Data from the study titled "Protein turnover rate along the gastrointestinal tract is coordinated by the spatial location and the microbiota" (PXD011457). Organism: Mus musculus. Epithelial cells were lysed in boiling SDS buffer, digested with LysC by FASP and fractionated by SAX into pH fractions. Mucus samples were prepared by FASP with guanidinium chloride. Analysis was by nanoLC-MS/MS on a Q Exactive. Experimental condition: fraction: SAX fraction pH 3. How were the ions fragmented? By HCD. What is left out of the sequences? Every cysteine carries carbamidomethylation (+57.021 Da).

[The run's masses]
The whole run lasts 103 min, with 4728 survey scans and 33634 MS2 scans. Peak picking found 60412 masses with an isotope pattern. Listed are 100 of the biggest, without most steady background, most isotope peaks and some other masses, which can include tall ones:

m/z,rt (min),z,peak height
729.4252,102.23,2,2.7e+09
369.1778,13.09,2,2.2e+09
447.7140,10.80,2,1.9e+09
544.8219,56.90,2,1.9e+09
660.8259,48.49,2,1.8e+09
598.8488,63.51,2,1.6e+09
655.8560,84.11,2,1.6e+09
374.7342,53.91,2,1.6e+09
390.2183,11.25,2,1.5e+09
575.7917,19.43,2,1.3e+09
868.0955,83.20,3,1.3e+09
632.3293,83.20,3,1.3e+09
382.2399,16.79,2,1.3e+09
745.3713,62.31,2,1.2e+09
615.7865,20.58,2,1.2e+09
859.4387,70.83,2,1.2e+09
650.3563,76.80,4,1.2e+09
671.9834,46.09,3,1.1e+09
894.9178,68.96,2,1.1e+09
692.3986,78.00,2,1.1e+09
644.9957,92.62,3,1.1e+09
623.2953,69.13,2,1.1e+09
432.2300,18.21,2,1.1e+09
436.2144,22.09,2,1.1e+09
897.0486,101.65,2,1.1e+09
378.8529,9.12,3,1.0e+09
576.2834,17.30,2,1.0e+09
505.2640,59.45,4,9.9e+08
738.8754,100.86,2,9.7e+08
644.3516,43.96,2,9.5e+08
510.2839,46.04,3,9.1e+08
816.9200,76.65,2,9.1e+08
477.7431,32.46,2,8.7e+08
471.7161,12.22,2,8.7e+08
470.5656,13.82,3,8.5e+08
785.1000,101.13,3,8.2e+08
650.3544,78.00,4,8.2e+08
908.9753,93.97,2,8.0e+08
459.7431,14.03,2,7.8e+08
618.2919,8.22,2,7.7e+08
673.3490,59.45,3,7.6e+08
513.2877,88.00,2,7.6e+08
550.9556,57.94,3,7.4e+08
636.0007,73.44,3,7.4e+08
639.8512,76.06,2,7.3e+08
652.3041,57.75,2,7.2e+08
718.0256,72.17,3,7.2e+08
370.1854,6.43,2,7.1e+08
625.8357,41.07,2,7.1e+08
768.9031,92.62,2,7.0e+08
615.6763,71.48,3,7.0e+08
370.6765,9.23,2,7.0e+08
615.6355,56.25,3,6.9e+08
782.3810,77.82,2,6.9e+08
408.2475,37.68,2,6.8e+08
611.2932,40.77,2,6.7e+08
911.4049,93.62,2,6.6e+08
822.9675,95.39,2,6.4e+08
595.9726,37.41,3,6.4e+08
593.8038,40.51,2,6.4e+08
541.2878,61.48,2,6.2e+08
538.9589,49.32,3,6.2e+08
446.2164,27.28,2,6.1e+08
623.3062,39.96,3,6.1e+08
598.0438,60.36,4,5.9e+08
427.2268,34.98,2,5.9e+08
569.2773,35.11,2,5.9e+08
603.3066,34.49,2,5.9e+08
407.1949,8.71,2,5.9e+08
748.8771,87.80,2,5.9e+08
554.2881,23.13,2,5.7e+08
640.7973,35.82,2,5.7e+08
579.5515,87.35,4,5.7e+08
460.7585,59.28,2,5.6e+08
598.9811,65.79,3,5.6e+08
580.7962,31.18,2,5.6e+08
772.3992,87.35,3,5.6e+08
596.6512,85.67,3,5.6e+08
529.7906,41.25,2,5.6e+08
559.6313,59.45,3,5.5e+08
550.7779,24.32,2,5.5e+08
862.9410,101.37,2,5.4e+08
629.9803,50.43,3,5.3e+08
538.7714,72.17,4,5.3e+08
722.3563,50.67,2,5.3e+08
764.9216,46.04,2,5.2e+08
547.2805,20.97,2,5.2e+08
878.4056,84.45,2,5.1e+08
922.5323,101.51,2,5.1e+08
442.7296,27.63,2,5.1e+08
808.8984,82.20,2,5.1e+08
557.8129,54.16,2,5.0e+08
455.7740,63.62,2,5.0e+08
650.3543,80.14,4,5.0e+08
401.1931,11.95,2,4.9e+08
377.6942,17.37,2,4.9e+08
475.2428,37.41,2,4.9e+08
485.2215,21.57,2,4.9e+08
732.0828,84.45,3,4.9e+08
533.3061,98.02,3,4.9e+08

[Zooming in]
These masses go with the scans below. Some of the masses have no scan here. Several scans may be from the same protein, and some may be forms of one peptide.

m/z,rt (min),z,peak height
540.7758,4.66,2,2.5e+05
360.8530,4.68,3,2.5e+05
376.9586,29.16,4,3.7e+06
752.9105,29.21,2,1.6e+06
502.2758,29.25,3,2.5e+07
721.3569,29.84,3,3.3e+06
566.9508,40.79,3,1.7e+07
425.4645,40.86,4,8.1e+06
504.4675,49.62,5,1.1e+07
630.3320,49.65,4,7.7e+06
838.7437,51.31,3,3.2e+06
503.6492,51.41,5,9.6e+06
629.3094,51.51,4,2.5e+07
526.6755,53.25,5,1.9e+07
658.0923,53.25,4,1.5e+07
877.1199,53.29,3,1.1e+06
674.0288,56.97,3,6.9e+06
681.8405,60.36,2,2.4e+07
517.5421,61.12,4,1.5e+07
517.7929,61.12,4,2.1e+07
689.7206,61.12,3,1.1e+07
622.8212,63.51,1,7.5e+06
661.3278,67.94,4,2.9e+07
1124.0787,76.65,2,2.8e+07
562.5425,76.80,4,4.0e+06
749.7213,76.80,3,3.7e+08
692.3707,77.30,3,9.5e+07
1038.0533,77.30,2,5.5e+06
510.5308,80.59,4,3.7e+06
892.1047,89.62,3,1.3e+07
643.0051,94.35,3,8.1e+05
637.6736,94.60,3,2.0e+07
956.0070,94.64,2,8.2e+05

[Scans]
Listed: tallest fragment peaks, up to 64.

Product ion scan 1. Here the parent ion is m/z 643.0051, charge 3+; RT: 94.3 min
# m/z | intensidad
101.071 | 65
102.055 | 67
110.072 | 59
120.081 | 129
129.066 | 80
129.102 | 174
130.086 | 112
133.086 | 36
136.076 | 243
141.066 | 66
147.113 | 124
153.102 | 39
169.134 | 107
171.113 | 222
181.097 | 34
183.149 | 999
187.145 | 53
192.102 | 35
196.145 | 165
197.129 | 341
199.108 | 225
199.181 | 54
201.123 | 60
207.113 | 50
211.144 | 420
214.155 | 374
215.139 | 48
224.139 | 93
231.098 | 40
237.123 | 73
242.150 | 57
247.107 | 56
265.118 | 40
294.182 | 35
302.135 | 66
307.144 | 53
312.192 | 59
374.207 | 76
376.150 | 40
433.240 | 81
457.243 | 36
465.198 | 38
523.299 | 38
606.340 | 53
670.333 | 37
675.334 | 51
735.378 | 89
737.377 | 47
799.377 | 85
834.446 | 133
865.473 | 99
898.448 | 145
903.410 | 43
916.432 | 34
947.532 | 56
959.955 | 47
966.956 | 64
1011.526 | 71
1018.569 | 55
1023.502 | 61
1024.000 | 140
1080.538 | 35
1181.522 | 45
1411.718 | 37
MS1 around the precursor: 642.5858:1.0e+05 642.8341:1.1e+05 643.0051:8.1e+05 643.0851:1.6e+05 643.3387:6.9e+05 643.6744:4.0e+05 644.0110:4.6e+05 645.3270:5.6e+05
Candidates:
#1 QLPIYTEAIVEM(ox)YRGK - strong
What each peak is:
ion	m/z
a1	101.071
E immonium	102.055
y1-H2O	129.102
y1-NH3	130.086
Y immonium	136.076
y1	147.113
a2	214.155
b2-H2O	224.139
b2	242.150
internal TEA	302.135
internal PIY	374.207
internal YTEA	465.198
y4	523.299
y5-CH4SO	606.340
y5	670.333
internal PIYTEA	675.334
y6-CH4SO	735.378
y6	799.377
y7-CH4SO	834.446
y7	898.448
y8-CH4SO	947.532
y8	1011.526
y9-CH4SO	1018.569
y12-CH4SO	1411.718

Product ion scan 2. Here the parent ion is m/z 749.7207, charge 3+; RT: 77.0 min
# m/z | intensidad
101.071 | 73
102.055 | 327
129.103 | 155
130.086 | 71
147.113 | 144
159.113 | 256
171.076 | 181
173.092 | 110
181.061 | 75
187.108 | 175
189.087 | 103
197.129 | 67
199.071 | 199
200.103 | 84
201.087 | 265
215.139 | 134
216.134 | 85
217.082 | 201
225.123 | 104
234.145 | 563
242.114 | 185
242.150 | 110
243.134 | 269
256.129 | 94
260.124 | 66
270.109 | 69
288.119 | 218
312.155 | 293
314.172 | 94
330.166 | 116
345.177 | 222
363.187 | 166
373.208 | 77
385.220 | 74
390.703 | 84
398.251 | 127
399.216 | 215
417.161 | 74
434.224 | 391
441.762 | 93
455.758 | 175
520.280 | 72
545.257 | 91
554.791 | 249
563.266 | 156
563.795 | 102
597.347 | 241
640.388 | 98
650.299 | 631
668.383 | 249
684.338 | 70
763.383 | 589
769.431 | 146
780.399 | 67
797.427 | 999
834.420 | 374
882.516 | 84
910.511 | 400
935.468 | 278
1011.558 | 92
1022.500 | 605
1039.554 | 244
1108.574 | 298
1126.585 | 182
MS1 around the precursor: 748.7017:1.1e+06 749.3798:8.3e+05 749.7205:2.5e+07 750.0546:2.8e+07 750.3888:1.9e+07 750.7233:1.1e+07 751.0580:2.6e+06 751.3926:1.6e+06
Candidates:
#1 LQRAQAELESVSTALSEAESK - very strong
What each peak is:
ion	m/z
Q immonium	101.071
E immonium	102.055
y1-H2O	129.103
y1-NH3	130.086
y1	147.113
internal SV-CO	159.113
internal ST-H2O	171.076
y3-H2O++	173.092
internal SV	187.108
internal ST	189.087
internal ES-H2O	199.071
internal AQ	200.103
internal AE	201.087
internal EL-CO	215.139
y2-H2O	216.134
internal ES	217.082
b2-NH3	225.123
y2	234.145
internal STA-H2O	242.114
b2	242.150
internal EL	243.134
internal STA	260.124
internal SEA-H2O	270.109
internal SEA	288.119
internal LES-H2O	312.155
internal AEL	314.172
internal LES	330.166
y3-H2O	345.177
y3	363.187
internal STAL	373.208
b7-NH3++	390.703
b3	398.251
b7++	399.216
internal SEAE	417.161
y4	434.224
b8++	455.758
b9++	520.280
y5-H2O	545.257
b10-H2O++	554.791
y5	563.266
b10++	563.795
b5	597.347
a6	640.388
y6	650.299
b6	668.383
y7	763.383
a7	769.431
b7-NH3	780.399
b7	797.427
y8	834.420
a8	882.516
b8	910.511
y9	935.468
a9	1011.558
y10	1022.500
b9	1039.554
b10-H2O	1108.574
b10	1126.585

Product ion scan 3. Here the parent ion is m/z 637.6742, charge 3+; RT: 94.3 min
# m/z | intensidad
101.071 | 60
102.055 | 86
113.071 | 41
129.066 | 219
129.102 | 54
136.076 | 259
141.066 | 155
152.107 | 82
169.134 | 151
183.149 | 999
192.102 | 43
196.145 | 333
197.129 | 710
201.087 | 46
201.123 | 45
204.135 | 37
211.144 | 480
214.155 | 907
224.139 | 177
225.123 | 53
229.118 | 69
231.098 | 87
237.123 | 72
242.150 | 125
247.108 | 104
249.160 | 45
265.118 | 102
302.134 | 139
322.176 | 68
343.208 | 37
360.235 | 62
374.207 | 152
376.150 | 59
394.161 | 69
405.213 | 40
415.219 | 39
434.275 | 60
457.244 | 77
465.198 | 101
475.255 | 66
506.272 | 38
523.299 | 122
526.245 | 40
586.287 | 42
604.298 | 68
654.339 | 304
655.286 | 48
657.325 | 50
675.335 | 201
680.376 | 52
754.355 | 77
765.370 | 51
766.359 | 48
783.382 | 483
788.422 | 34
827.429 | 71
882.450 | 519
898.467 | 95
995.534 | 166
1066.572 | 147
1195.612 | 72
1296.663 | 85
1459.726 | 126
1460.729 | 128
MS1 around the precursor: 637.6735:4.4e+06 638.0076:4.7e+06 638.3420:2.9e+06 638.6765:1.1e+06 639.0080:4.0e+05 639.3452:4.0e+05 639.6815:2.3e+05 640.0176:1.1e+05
Compared with scan 1, the neutral mass is about 15.99 Da lighter. The peaks in common include scan 1's b2 and y4. Moved by the same mass: scan 1's y5 to 654.339, y6 to 783.382, y7 to 882.450, y8 to 995.534.
Candidates:
#1 QLPIYTEAIVEMYRGK - very strong
What each peak is:
ion	m/z
a1	101.071
E immonium	102.055
y1-H2O	129.102
Y immonium	136.076
internal LP-CO	183.149
internal EA	201.087
internal VE-CO	201.123
y2	204.135
internal LP	211.144
a2	214.155
b2-H2O	224.139
b2-NH3	225.123
internal VE	229.118
internal TE	231.098
internal YT-CO	237.123
b2	242.150
internal YT-H2O	247.108
internal YT	265.118
internal TEA	302.134
b3-NH3	322.176
y3-NH3	343.208
y3	360.235
internal PIY	374.207
internal YTE-H2O	376.150
internal YTE	394.161
internal TEAI	415.219
b4-H2O	434.275
internal YTEA	465.198
internal PIYT	475.255
y4-NH3	506.272
y4	523.299
internal PIYTE	604.298
y5	654.339
internal PIYTEA	675.335
y6-H2O	765.370
y6-NH3	766.359
y6	783.382
b7-H2O	827.429
y7	882.450
b8-H2O	898.467
y8	995.534
y9	1066.572
y10	1195.612
y11	1296.663
y12	1459.726
y12 isotope	1460.729

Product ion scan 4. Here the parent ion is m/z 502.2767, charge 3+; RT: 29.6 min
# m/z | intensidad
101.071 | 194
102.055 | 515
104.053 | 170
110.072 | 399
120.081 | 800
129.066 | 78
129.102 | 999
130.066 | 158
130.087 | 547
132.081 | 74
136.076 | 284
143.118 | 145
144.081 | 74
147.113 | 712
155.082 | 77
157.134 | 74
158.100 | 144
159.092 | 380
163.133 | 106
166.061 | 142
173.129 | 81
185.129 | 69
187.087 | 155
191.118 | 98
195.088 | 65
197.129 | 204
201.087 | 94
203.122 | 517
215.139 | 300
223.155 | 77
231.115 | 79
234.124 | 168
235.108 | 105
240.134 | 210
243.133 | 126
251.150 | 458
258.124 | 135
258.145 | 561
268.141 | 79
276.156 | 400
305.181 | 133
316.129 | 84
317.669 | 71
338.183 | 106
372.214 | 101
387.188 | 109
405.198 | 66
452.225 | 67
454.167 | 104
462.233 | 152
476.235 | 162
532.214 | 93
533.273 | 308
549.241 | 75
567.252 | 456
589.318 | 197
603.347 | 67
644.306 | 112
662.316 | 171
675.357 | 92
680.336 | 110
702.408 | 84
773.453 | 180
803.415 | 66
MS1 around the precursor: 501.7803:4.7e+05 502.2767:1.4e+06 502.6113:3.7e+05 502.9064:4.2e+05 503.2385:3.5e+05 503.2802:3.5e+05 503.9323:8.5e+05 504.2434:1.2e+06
Candidates:
#1 QRKFDQLLAEEK - very strong
What each peak is:
ion	m/z
a1	101.071
E immonium	102.055
F immonium	120.081
y1-H2O	129.102
y2-NH3++	130.066
y1-NH3	130.087
y1	147.113
y2-H2O	258.145
b2-NH3	268.141
y2	276.156
b5++	338.183
y3-H2O	387.188
y3	405.198
y4	476.235
y5	589.318
b5	675.357
y6	702.408
b6	803.415

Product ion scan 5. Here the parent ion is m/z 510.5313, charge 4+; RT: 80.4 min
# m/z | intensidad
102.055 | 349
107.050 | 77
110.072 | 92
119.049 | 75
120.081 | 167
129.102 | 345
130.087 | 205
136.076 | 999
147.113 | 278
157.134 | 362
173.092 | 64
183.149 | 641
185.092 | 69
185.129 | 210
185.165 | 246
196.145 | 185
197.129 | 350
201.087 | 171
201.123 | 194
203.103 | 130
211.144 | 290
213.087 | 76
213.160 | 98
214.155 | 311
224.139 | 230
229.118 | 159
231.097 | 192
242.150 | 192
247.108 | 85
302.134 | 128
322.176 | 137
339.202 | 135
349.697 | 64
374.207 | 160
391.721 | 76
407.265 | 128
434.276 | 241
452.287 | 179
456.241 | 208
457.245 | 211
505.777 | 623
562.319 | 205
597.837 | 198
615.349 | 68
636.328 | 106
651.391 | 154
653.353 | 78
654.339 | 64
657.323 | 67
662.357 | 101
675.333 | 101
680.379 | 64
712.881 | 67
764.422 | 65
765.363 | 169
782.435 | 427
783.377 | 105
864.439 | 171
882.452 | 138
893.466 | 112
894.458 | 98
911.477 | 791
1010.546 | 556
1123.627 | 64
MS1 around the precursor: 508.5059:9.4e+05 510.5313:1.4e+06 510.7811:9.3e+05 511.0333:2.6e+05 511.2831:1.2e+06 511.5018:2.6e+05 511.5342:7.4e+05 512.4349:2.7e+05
Relative to scan 3, this peptide measures about 128.10 Da heavier. Recurring here: that scan's b2. Shifted by that mass: that scan's y4 to 651.391 (y5 here), y5 to 782.435 (y6 here), y6 to 911.477 (y7 here), y7 to 1010.546 (y8 here), y8 to 1123.627 (y9 here).
Candidates:
#1 QLPIYTEAIVEMYRGKK - very strong
What each peak is:
ion	m/z
E immonium	102.055
y1-H2O	129.102
y1-NH3	130.087
Y immonium	136.076
y1	147.113
internal AI-CO	157.134
internal EA-CO	173.092
internal LP-CO	183.149
internal AI	185.129
internal IV-CO	185.165
internal EA	201.087
internal VE-CO	201.123
internal TE-CO	203.103
internal LP	211.144
internal TE-H2O	213.087
internal IV	213.160
a2	214.155
b2-H2O	224.139
internal VE	229.118
internal TE	231.097
b2	242.150
internal TEA	302.134
b3-NH3	322.176
b3	339.202
internal PIY	374.207
y6++	391.721
b4-H2O	434.276
b4	452.287
y7++	456.241
y8++	505.777
y9++	562.319
y10++	597.837
b5	615.349
y5	651.391
y11-H2O++	653.353
y11++	662.357
internal PIYTEA	675.333
y12++	712.881
y6	782.435
y7-H2O	893.466
y7-NH3	894.458
y7	911.477
y8	1010.546
y9	1123.627

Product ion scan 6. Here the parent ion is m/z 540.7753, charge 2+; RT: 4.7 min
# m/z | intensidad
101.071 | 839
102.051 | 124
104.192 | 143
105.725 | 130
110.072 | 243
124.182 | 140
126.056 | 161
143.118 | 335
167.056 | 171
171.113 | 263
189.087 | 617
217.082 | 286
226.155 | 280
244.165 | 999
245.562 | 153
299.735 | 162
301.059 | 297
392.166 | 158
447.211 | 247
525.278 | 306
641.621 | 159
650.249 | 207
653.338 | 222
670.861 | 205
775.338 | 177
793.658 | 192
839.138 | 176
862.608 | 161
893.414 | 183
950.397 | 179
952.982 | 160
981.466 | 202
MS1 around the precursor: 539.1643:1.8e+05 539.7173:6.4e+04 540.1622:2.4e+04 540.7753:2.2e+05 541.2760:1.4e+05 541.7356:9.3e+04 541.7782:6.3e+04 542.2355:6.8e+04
Candidates:
#1 VAQEQGSHPK - very strong
What each peak is:
ion	m/z
Q immonium	101.071
H immonium	110.072
a2	143.118
b2	171.113
y2-H2O	226.155
y2	244.165
y8-NH3++	447.211
y5	525.278
y6	653.338
y8-NH3	893.414
y9	981.466

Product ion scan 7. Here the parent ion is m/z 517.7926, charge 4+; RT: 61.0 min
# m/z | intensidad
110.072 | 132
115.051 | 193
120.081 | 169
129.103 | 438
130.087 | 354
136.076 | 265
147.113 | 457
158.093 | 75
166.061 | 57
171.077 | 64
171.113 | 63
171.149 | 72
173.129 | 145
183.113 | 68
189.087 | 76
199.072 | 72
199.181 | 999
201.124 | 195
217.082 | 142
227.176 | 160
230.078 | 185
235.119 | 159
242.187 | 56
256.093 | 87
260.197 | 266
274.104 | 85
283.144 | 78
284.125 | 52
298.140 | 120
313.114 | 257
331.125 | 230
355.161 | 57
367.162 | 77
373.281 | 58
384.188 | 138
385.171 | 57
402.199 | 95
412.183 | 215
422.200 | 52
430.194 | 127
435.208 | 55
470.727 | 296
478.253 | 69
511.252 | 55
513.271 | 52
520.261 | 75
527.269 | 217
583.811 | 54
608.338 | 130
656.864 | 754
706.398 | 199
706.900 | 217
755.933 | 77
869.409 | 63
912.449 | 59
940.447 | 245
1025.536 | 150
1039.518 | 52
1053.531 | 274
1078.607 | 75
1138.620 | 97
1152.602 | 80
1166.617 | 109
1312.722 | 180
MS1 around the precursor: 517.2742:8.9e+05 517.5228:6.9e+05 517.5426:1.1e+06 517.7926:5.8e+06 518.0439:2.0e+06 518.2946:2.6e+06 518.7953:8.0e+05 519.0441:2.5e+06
Candidates:
#1 IIGGDTVVPHSRPYMALLK selected as M+1 - very strong
What each peak is:
ion	m/z
H immonium	110.072
y1-H2O	129.103
y1-NH3	130.087
Y immonium	136.076
y1	147.113
a2	199.181
b2	227.176
internal GGD	230.078
y2-H2O	242.187
internal GDT-H2O	256.093
y2	260.197
internal GDT	274.104
internal GGDT	331.125
y3	373.281
internal PHSR	478.253
y10++	608.338
y11++	656.864
y12++	706.398
y12++ isotope	706.900
y13++	755.933
y9	1078.607
y11	1312.722

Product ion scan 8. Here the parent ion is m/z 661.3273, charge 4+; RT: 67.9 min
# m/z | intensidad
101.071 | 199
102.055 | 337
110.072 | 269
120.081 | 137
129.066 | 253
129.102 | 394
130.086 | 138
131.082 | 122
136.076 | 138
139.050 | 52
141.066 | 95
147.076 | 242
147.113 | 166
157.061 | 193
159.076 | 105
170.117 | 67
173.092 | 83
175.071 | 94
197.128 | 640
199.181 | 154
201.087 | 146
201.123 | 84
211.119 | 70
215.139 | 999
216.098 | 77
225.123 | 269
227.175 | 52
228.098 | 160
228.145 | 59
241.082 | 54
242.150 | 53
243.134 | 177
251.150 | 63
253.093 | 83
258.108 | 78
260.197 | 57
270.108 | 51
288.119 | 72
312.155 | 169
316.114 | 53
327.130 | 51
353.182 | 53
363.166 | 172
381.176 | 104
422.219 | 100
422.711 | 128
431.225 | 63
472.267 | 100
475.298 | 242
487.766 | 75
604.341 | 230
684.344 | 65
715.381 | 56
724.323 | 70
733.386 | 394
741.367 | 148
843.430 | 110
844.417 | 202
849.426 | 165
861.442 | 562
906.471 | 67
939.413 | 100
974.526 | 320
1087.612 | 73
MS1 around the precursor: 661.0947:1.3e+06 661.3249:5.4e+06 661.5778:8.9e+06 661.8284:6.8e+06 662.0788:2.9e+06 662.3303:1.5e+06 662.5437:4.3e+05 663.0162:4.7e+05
Candidates:
#1 ELSSAESQLHDTQELLQEETRAK - strong
What each peak is:
ion	m/z
Q immonium	101.071
a1	102.055
H immonium	110.072
y1-H2O	129.102
y1-NH3	130.086
internal SA-CO	131.082
internal SA-H2O	141.066
internal SS-CO	147.076
y1	147.113
internal SS-H2O	157.061
internal SA	159.076
internal AE-CO	173.092
internal SS	175.071
internal LL-CO	199.181
internal AE	201.087
y2-NH3	201.123
a2	215.139
internal SQ	216.098
b2-H2O	225.123
internal LL	227.175
internal RA	228.145
internal QL	242.150
b2	243.134
internal LH	251.150
internal HD	253.093
internal QE	258.108
internal SAE-H2O	270.108
internal SAE	288.119
b3-H2O	312.155
y7-H2O++	422.219
y7-NH3++	422.711
y7++	431.225
y4	475.298
y8++	487.766
y5	604.341
y6	733.386
y7-H2O	843.430
y7-NH3	844.417
y14++	849.426
y7	861.442
y8	974.526
y9	1087.612

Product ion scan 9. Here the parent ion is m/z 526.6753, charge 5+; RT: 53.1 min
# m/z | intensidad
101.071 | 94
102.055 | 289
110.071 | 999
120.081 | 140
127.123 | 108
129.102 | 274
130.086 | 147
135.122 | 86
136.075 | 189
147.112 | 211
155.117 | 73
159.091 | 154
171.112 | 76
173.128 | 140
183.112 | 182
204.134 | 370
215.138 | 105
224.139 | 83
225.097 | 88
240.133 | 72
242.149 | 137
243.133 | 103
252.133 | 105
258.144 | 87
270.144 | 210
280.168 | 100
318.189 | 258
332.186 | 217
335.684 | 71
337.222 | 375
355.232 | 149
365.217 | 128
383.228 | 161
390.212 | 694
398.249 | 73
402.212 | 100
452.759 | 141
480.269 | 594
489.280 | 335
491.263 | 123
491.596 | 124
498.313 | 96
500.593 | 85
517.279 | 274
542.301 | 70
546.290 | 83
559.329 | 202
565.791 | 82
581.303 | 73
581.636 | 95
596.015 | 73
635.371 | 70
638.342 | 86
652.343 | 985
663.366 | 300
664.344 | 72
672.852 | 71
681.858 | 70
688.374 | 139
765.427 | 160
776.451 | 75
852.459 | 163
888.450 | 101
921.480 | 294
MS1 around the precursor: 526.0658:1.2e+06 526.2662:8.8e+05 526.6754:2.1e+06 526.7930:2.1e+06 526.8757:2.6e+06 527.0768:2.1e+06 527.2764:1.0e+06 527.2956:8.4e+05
Candidates:
#1 RLQQHIQELESHLEAEEGARQK - very strong
What each peak is:
ion	m/z
Q immonium	101.071
E immonium	102.055
H immonium	110.071
y1-H2O	129.102
y1-NH3	130.086
y1	147.112
y2-NH3	258.144
y5++	280.168
b5++	332.186
y6-H2O++	335.684
b3	398.249
b7++	452.759
b12+++	500.593
b8++	517.279
y5-NH3	542.301
y5	559.329
y10++	565.791
b14+++	581.303
b14+++ isotope	581.636
a5	635.371
b10++	638.342
b5	663.366
b11-H2O++	672.852
b11++	681.858
y6	688.374
b6	776.451
y8	888.450

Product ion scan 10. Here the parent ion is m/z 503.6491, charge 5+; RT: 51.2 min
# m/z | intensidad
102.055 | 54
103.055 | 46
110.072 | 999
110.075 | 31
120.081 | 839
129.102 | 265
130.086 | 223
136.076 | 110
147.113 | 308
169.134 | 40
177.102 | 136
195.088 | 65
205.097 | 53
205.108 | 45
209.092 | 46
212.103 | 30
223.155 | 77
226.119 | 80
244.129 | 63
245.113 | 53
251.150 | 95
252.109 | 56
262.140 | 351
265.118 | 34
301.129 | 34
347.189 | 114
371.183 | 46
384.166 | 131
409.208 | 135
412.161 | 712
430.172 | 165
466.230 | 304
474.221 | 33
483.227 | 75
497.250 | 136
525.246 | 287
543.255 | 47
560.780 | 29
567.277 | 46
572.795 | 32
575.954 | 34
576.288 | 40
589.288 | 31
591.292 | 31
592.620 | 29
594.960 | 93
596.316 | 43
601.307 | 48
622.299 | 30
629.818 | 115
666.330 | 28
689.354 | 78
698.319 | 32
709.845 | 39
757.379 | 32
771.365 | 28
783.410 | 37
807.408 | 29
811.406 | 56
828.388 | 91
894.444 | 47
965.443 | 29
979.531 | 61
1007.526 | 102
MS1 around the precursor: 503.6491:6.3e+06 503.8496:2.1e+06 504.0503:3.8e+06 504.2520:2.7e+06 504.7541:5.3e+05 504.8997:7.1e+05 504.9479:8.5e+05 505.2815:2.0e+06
Candidates:
#1 EYHLPVNREPNSLHGGFTGFDK - very strong
What each peak is:
ion	m/z
a1	102.055
H immonium	110.072
F immonium	120.081
y1-H2O	129.102
y1-NH3	130.086
Y immonium	136.076
y1	147.113
internal GF-CO	177.102
internal HG	195.088
internal GF	205.097
y3++	205.108
internal PN	212.103
internal HL-CO	223.155
y2-H2O	244.129
y2-NH3	245.113
internal HL	251.150
internal HGG	252.109
y2	262.140
a2	265.118
internal YH	301.129
y3	409.208
b3-H2O	412.161
b3	430.172
y4	466.230
y9-H2O++	474.221
y9++	483.227
internal NREP	497.250
b4-H2O	525.246
b4	543.255
b9-H2O++	560.780
y5	567.277
y16+++	592.620
internal PVNRE	596.316
b5-H2O	622.299
b11-H2O++	666.330
b12-H2O++	709.845
y7	771.365
y8	828.388
y9	965.443

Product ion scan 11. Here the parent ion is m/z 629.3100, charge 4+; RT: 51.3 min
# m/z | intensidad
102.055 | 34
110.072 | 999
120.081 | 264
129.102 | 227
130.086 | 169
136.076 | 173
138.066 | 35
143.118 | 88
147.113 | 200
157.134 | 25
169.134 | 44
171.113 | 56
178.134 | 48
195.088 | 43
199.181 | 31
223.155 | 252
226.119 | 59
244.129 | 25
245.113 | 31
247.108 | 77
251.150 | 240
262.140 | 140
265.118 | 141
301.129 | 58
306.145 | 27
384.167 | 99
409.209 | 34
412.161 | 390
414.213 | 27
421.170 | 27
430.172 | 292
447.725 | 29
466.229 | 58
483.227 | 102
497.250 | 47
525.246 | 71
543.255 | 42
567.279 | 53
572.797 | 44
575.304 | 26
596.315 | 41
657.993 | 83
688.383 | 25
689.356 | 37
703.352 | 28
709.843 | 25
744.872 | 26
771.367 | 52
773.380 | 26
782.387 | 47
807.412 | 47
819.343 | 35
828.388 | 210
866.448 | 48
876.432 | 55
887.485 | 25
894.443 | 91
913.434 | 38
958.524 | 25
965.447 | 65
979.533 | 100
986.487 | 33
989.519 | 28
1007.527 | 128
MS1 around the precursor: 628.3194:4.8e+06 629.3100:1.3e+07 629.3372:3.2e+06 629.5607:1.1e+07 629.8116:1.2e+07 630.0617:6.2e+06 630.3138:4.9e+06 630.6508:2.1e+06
The same neutral mass as scan 10, in a different charge state and at about the same time. The peaks in common include scan 10's y2, y3, y4, y5, y7, y8, y9 and y9++.
Candidates:
#1 EYHLPVNREPNSLHGGFTGFDK - strong
What each peak is:
ion	m/z
a1	102.055
H immonium	110.072
F immonium	120.081
y1-H2O	129.102
y1-NH3	130.086
Y immonium	136.076
y1	147.113
internal HG	195.088
internal HL-CO	223.155
y2-H2O	244.129
y2-NH3	245.113
internal HL	251.150
y2	262.140
a2	265.118
internal YH	301.129
internal GFT	306.145
y3	409.209
b3-H2O	412.161
internal YHL	414.213
internal TGFD	421.170
b3	430.172
y4	466.229
y9++	483.227
internal NREP	497.250
b4-H2O	525.246
b4	543.255
y5	567.279
internal PVNRE	596.315
y18+++	657.993
b12-H2O++	709.843
y7	771.367
y8	828.388
y9	965.447
y18++	986.487

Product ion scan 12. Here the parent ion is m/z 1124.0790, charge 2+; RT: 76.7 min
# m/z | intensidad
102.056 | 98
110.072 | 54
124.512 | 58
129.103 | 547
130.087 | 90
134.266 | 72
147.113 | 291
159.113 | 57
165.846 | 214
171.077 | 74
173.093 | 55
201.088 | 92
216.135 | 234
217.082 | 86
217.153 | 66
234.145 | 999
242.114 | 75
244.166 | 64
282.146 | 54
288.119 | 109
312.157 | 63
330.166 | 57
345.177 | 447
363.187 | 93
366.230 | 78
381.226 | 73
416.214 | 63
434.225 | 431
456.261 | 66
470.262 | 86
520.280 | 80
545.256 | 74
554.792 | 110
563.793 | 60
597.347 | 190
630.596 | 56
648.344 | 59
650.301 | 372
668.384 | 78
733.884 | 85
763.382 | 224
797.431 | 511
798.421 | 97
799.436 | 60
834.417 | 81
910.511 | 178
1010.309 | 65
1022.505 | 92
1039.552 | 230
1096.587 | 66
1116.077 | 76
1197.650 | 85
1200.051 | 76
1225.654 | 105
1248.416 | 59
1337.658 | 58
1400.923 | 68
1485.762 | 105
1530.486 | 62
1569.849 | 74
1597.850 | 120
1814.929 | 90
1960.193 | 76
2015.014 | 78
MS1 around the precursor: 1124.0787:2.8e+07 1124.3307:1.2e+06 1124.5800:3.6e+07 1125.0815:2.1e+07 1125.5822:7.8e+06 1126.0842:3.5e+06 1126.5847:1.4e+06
Same neutral mass as scan 2, at another charge and at about the same time. Shared peaks include that scan's y1, y2, y3, y4, y6, y7, y8 and y10.
Candidates:
#1 LQRAQAELESVSTALSEAESK - very strong
What each peak is:
ion	m/z
E immonium	102.056
y1-H2O	129.103
y1-NH3	130.087
y1	147.113
internal TA	173.093
internal AE	201.088
y2-H2O	216.135
internal ES	217.082
y2	234.145
internal SEA	288.119
internal LES-H2O	312.157
internal LES	330.166
y3-H2O	345.177
y3	363.187
b3-NH3	381.226
y4-H2O	416.214
y4	434.225
y5-H2O	545.256
b10-H2O++	554.792
b10++	563.793
b5	597.347
y6	650.301
b6	668.384
b14-H2O++	733.884
y7	763.382
b7	797.431
b15++	799.436
y8	834.417
b8	910.511
y10	1022.505
b9	1039.552
b11	1225.654
b15	1597.850

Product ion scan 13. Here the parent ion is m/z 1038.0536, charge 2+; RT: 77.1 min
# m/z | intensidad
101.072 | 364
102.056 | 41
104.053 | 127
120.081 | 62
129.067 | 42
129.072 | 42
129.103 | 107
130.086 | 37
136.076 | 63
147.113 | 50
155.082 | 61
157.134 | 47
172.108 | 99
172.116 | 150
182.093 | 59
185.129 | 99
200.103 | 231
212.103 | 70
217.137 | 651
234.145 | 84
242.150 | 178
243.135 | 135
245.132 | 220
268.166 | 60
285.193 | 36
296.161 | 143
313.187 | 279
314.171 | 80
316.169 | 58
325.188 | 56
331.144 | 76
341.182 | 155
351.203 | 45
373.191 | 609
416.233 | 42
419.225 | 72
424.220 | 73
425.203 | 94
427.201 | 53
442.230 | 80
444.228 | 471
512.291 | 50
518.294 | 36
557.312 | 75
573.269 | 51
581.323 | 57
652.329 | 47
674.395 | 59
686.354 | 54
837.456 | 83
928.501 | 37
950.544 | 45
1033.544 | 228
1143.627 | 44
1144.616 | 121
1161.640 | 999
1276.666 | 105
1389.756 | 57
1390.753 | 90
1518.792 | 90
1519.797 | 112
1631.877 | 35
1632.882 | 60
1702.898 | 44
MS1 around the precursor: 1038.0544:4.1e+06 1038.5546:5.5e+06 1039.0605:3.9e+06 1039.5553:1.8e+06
Candidates:
#1 MIQALELDPNLYRVGQSK - very strong
What each peak is:
ion	m/z
Q immonium	101.072
E immonium	102.056
M immonium	104.053
y1-H2O	129.103
y1-NH3	130.086
Y immonium	136.076
y1	147.113
internal AL-CO	157.134
internal QA-CO	172.108
internal AL	185.129
internal QA	200.103
internal PN	212.103
a2	217.137
y2	234.145
internal IQ	242.150
internal LE	243.135
b2	245.132
internal ALE-H2O	296.161
internal IQA	313.187
internal ALE	314.171
internal PNL	325.188
b3	373.191
a4	416.233
y4	419.225
b4-NH3	427.201
internal QALE	442.230
b4	444.228
y5	518.294
b5	557.312
y10++	581.323
y6	674.395
b6	686.354
y7	837.456
y8	950.544
y10-H2O	1143.627
y10-NH3	1144.616
y10	1161.640
y11	1276.666
y12	1389.756
y12 isotope	1390.753
y13	1518.792
y13 isotope	1519.797
y14	1631.877
y14 isotope	1632.882

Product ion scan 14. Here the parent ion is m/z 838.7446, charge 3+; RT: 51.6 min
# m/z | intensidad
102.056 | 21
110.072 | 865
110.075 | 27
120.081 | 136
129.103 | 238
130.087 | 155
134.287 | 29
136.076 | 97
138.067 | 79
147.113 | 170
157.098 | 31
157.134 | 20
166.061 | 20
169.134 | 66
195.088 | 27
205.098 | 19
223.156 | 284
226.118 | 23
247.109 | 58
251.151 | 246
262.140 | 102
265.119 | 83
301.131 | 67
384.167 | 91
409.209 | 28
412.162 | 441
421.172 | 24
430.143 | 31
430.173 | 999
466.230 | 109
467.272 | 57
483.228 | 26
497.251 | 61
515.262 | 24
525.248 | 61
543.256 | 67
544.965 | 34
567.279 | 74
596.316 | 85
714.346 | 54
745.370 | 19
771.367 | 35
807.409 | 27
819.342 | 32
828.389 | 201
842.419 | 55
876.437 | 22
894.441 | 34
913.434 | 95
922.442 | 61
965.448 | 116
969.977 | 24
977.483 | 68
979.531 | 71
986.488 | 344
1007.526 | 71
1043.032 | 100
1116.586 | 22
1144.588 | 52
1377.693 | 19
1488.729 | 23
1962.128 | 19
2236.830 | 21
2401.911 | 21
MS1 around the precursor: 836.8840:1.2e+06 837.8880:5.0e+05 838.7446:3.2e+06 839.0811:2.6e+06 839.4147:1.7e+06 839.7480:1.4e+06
Same neutral mass as scan 11, in a different charge state and at about the same time. The peaks in common include scan 11's y3, y4, y5, y7, y8, y9, y9++ and y18++.
Candidates:
#1 EYHLPVNREPNSLHGGFTGFDK - very strong
What each peak is:
ion	m/z
a1	102.056
H immonium	110.072
F immonium	120.081
y1-H2O	129.103
y1-NH3	130.087
Y immonium	136.076
y1	147.113
internal HG	195.088
internal GF	205.098
internal HL-CO	223.156
internal HL	251.151
y2	262.140
a2	265.119
internal YH	301.131
y3	409.209
b3-H2O	412.162
internal TGFD	421.172
b3	430.173
y4	466.230
internal PVNR	467.272
y9++	483.228
internal NREP	497.251
a4	515.262
b4-H2O	525.248
b4	543.256
y5	567.279
internal PVNRE	596.316
y6	714.346
y7	771.367
y8	828.389
y9	965.448
y18-H2O++	977.483
y18++	986.488
y19++	1043.032

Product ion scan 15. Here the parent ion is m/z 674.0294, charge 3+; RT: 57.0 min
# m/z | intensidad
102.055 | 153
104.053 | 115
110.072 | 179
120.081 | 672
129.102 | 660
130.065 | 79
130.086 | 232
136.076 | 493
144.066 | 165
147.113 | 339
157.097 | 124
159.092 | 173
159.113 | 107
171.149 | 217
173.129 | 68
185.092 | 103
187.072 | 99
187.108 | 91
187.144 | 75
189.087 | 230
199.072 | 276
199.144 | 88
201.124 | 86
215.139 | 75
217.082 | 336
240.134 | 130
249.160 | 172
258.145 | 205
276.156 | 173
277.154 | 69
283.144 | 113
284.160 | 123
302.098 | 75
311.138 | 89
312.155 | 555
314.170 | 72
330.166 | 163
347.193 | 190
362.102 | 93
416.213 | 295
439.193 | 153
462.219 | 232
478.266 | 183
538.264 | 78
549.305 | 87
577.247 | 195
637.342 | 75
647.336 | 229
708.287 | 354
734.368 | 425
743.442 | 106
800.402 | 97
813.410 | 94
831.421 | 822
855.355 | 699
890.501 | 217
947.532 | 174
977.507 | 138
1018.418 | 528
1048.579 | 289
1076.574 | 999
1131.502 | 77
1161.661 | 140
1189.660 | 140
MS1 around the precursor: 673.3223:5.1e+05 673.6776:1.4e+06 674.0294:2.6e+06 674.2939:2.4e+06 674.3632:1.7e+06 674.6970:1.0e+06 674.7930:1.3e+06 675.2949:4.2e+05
Candidates:
#1 VSVTRTVFGELPSGGGTVEK - very strong
What each peak is:
ion	m/z
E immonium	102.055
F immonium	120.081
y1-H2O	129.102
y1-NH3	130.086
y1	147.113
a2	159.113
b2	187.108
y2-H2O	258.145
y2	276.156
y9++	416.213
y7	647.336
y8	734.368
b7	743.442
y9-H2O	813.410
y9	831.421
b8	890.501
b9	947.532
a10	1048.579
b10	1076.574
a11	1161.661
b11	1189.660
Probable co-eluting peptide: DTLYFMDDAEK (2+), giving b2 217.082, b3 330.166, y3 347.193, y4 462.219, y5 577.247, y6 708.287, y7 855.355, y8 1018.418, y9 1131.502

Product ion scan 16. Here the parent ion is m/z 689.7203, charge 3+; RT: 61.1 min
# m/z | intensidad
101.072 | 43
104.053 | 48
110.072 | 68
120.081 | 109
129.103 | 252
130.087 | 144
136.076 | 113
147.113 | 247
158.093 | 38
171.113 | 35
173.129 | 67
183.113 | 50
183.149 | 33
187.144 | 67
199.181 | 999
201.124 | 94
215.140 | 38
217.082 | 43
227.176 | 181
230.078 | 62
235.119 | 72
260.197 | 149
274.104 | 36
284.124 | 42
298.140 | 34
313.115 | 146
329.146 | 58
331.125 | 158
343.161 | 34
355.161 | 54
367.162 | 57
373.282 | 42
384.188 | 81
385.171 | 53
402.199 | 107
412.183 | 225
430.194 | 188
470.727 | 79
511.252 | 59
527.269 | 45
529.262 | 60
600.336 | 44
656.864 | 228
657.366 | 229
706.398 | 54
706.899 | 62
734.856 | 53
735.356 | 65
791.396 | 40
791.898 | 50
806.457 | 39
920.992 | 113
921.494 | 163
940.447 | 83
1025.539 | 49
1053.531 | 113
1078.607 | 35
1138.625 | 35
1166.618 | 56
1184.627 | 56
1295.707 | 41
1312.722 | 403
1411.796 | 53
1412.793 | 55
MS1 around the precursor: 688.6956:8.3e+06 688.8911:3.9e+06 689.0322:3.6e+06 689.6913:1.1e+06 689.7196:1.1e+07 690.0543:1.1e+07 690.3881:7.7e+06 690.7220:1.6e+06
Candidates:
#1 IIGGDTVVPHSRPYMALLK - strong
What each peak is:
ion	m/z
M immonium	104.053
H immonium	110.072
y1-H2O	129.103
y1-NH3	130.087
Y immonium	136.076
y1	147.113
internal IG	171.113
internal TV-CO	173.129
internal TV-H2O	183.113
y3++	187.144
a2	199.181
internal TV	201.124
internal DT	217.082
b2	227.176
internal GGD	230.078
internal PH	235.119
y2	260.197
internal GDT	274.104
internal GGDT	331.125
internal IGGD	343.161
y3	373.282
y11++	656.864
y11++ isotope	657.366
y12++	706.398
y12++ isotope	706.899
y14++	806.457
y17++	920.992
y17++ isotope	921.494
y9	1078.607
y11-NH3	1295.707
y11	1312.722
y12	1411.796
y12 isotope	1412.793

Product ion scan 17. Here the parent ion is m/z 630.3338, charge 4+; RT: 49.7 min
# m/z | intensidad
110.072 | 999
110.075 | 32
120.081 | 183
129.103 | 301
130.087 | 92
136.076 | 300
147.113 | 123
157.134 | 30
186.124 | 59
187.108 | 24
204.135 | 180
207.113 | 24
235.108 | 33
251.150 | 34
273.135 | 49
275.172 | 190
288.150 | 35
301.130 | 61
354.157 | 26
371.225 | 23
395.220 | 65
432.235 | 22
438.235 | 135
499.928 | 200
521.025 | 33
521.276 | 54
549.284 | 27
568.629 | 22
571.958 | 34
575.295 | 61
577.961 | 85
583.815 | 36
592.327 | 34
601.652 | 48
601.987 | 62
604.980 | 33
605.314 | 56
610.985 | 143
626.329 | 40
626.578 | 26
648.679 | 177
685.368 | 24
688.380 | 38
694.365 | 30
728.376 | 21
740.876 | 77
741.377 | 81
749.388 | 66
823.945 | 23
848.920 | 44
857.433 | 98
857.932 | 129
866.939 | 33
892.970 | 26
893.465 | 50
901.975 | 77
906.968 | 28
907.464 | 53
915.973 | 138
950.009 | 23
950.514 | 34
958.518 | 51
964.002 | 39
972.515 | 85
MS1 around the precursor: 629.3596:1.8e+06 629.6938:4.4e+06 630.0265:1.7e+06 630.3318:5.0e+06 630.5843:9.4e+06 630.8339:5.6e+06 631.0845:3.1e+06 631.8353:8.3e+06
Candidates:
#1 FQRPRNLRDQADFSVLHYAGK - very strong
What each peak is:
ion	m/z
H immonium	110.072
F immonium	120.081
y1-H2O	129.103
y1-NH3	130.087
Y immonium	136.076
y1	147.113
y2-H2O	186.124
y2-NH3	187.108
y2	204.135
internal FS-CO	207.113
internal FS	235.108
internal LH	251.150
internal HY-CO	273.135
y3	275.172
y5++	288.150
internal HY	301.130
b9+++	395.220
b3	432.235
y4	438.235
b12+++	499.928
y5	575.295
b14+++	577.961
b9-NH3++	583.815
b9++	592.327
b15+++	610.985
b16+++	648.679
y6	688.380
b17+++	694.365
b12-NH3++	740.876
b12-NH3++ isotope	741.377
b12++	749.388
b14-H2O++	857.433
b14-NH3++	857.932
b15-H2O++	906.968
b15-NH3++	907.464
b15++	915.973
b16-NH3++	964.002
b16++	972.515

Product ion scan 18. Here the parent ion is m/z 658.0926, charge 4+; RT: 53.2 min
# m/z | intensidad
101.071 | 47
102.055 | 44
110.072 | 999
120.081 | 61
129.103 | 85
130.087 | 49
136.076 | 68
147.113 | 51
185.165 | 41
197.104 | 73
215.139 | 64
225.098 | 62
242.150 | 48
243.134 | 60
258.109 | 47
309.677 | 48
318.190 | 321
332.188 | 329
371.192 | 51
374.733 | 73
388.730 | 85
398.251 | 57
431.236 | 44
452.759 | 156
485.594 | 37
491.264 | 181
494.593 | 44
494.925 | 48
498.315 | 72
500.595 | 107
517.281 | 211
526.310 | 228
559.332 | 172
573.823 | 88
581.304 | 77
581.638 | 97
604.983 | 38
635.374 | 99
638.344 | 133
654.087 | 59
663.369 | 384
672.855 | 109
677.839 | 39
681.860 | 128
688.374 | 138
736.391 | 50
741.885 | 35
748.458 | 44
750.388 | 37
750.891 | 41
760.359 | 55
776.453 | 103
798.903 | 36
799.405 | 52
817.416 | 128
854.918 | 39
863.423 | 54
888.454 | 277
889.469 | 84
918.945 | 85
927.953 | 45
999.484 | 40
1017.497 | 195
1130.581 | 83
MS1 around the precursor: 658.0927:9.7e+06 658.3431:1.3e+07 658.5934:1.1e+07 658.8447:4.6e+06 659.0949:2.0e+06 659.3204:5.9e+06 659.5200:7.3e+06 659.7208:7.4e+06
Same neutral mass as scan 9, at another charge and at about the same time. Recurring here: scan 9's b10++, b11++, b12+++, b14+++, y1, y5, y6 and y8.
Candidates:
#1 RLQQHIQELESHLEAEEGARQK - very strong
What each peak is:
ion	m/z
Q immonium	101.071
E immonium	102.055
H immonium	110.072
y1-H2O	129.103
y1-NH3	130.087
y1	147.113
internal SH-CO	197.104
internal EL-CO	215.139
internal SH	225.098
internal LQ	242.150
internal EL	243.134
internal QE	258.109
b5++	332.188
internal IQE	371.192
b6++	388.730
b3	398.251
b7++	452.759
a4	498.315
b12+++	500.595
b8++	517.281
b4	526.310
y5	559.332
b9++	573.823
b14+++	581.304
b14+++ isotope	581.638
b15+++	604.983
a5	635.374
b10++	638.344
b5	663.369
b11-H2O++	672.855
y12++	677.839
b11++	681.860
y6	688.374
a6	748.458
b12++	750.388
b12++ isotope	750.891
b6	776.453
y14++	798.903
y7-H2O	799.405
y7	817.416
y15-NH3++	854.918
y15++	863.423
y8	888.454
y16-NH3++	918.945
y9-H2O	999.484
y9	1017.497
y10	1130.581

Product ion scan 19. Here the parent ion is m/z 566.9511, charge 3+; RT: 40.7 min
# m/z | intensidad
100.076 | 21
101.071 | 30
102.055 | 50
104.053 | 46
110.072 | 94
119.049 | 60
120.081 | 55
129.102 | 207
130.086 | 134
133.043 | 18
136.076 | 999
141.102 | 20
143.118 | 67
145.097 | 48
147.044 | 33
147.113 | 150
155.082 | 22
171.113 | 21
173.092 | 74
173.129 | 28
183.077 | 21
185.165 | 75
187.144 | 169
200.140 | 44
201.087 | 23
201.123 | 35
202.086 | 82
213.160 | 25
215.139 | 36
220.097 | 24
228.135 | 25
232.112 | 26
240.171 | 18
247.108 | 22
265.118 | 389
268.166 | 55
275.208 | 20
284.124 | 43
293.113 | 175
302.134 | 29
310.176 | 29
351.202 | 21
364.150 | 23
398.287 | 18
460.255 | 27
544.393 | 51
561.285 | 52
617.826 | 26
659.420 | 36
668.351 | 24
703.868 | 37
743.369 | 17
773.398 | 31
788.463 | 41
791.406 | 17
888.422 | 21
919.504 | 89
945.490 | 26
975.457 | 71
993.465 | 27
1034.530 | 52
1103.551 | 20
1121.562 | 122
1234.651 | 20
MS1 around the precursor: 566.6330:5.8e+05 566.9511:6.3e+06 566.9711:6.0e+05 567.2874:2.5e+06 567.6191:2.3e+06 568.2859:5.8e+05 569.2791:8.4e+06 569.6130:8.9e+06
Candidates:
#1 YEATISDMEDRLKK - very strong
What each peak is:
ion	m/z
E immonium	102.055
M immonium	104.053
y1-H2O	129.102
y1-NH3	130.086
Y immonium	136.076
internal AT-CO	145.097
y1	147.113
internal AT-H2O	155.082
internal AT	173.092
internal IS-CO	173.129
internal EA-H2O	183.077
internal TI-CO	187.144
internal EA	201.087
internal IS	201.123
internal TI	215.139
a2	265.118
y2	275.208
internal EAT-H2O	284.124
b2	293.113
internal EAT	302.134
b3	364.150
internal RLK	398.287
y7++	460.255
y4	544.393
y9++	561.285
y10++	617.826
y5	659.420
y11++	668.351
y12++	703.868
y6	788.463
y7	919.504
y8	1034.530
y9-H2O	1103.551
y9	1121.562
y10	1234.651

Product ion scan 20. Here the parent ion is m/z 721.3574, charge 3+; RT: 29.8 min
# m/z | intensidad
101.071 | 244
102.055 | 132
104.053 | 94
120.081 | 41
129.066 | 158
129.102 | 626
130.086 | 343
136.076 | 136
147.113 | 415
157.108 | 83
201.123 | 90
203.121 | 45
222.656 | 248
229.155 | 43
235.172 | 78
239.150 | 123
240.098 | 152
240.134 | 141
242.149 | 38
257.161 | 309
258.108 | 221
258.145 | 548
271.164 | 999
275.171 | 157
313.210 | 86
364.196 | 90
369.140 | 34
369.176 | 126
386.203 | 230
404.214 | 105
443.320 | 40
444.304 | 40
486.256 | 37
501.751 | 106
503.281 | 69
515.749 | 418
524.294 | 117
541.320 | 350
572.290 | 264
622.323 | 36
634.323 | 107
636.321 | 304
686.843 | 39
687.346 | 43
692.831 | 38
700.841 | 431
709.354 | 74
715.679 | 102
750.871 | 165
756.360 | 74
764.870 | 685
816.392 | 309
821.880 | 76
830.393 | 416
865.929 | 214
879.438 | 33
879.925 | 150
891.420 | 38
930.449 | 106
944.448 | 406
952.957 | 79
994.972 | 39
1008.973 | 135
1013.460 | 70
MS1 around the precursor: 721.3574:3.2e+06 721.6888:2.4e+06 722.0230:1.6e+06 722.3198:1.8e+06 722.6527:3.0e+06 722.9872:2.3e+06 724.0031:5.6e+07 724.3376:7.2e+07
Candidates:
#1 RRLDGESSELQEQMVEQK - very strong
What each peak is:
ion	m/z
Q immonium	101.071
E immonium	102.055
M immonium	104.053
y1-H2O	129.102
y1-NH3	130.086
y1	147.113
b2++	157.108
internal QE-H2O	240.098
internal LQ	242.149
y2-H2O	257.161
internal QE	258.108
y2-NH3	258.145
b4++	271.164
y2	275.171
b2	313.210
b6++	364.196
y3-H2O	386.203
y3	404.214
y4-NH3	486.256
y4	503.281
b9++	515.749
b4-NH3	524.294
b4	541.320
b10++	572.290
y5	634.323
b11++	636.321
b12++	700.841
p-NH3+++	715.679
b13-NH3++	756.360
b13++	764.870
b14-NH3++	821.880
b14++	830.393
b15++	879.925
y7	891.420
b16++	944.448
y17-NH3++	994.972
b9-NH3	1013.460

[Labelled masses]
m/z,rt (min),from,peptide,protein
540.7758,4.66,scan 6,VAQEQGSHPK,Myh14
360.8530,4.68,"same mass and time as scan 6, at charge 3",VAQEQGSHPK,Myh14
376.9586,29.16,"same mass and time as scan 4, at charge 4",QRKFDQLLAEEK,Myh14
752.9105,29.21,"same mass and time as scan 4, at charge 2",QRKFDQLLAEEK,Myh14
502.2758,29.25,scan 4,QRKFDQLLAEEK,Myh14
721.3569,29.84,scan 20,RRLDGESSELQEQMVEQK,Myh14
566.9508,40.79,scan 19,YEATISDMEDRLKK,Myh14
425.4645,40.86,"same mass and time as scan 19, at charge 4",YEATISDMEDRLKK,Myh14
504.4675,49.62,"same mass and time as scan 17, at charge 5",FQRPRNLRDQADFSVLHYAGK,Myh14
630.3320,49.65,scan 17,FQRPRNLRDQADFSVLHYAGK,Myh14
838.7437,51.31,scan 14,EYHLPVNREPNSLHGGFTGFDK,Galm
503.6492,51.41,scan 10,EYHLPVNREPNSLHGGFTGFDK,Galm
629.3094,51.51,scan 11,EYHLPVNREPNSLHGGFTGFDK,Galm
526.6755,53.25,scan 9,RLQQHIQELESHLEAEEGARQK,Myh14
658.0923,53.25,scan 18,RLQQHIQELESHLEAEEGARQK,Myh14
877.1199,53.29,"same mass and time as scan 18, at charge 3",RLQQHIQELESHLEAEEGARQK,Myh14
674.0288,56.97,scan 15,VSVTRTVFGELPSGGGTVEK,Galm
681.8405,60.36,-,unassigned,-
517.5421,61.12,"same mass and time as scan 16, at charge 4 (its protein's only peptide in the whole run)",IIGGDTVVPHSRPYMALLK,Gzma (rests on one peptide)
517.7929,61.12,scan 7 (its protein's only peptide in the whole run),IIGGDTVVPHSRPYMALLK selected as M+1,Gzma (rests on one peptide)
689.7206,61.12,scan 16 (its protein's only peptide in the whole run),IIGGDTVVPHSRPYMALLK,Gzma (rests on one peptide)
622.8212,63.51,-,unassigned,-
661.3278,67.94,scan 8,ELSSAESQLHDTQELLQEETRAK,Myh14
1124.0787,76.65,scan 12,LQRAQAELESVSTALSEAESK,Myh14
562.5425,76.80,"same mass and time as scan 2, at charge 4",LQRAQAELESVSTALSEAESK,Myh14
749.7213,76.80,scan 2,LQRAQAELESVSTALSEAESK,Myh14
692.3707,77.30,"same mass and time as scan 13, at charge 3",MIQALELDPNLYRVGQSK,Myh14
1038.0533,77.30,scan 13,MIQALELDPNLYRVGQSK,Myh14
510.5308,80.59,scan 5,QLPIYTEAIVEMYRGKK,Myh14
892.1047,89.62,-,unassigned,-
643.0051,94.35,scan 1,QLPIYTEAIVEM(ox)YRGK,Myh14
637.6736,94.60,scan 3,QLPIYTEAIVEMYRGK,Myh14
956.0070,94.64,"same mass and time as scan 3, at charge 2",QLPIYTEAIVEMYRGK,Myh14

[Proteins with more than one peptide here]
- Scans 1, 2, 3, 4, 5, 6, 8, 9, 12, 13, 17, 18, 19 and 20: 11 peptides of Myosin-14 (Myh14, Q6URW6). These scans cover residues 146-162, 576-606, 771-788, 968-989, 1053-1066, 1079-1096, 1303-1323, 1330-1352 and 1471-1482 of its 2000 residues.
- Scans 10, 11, 14 and 15: 2 peptides of Galactose mutarotase (Galm, Q8K157). These scans cover residues 2-21 and 94-115 of its 342 residues.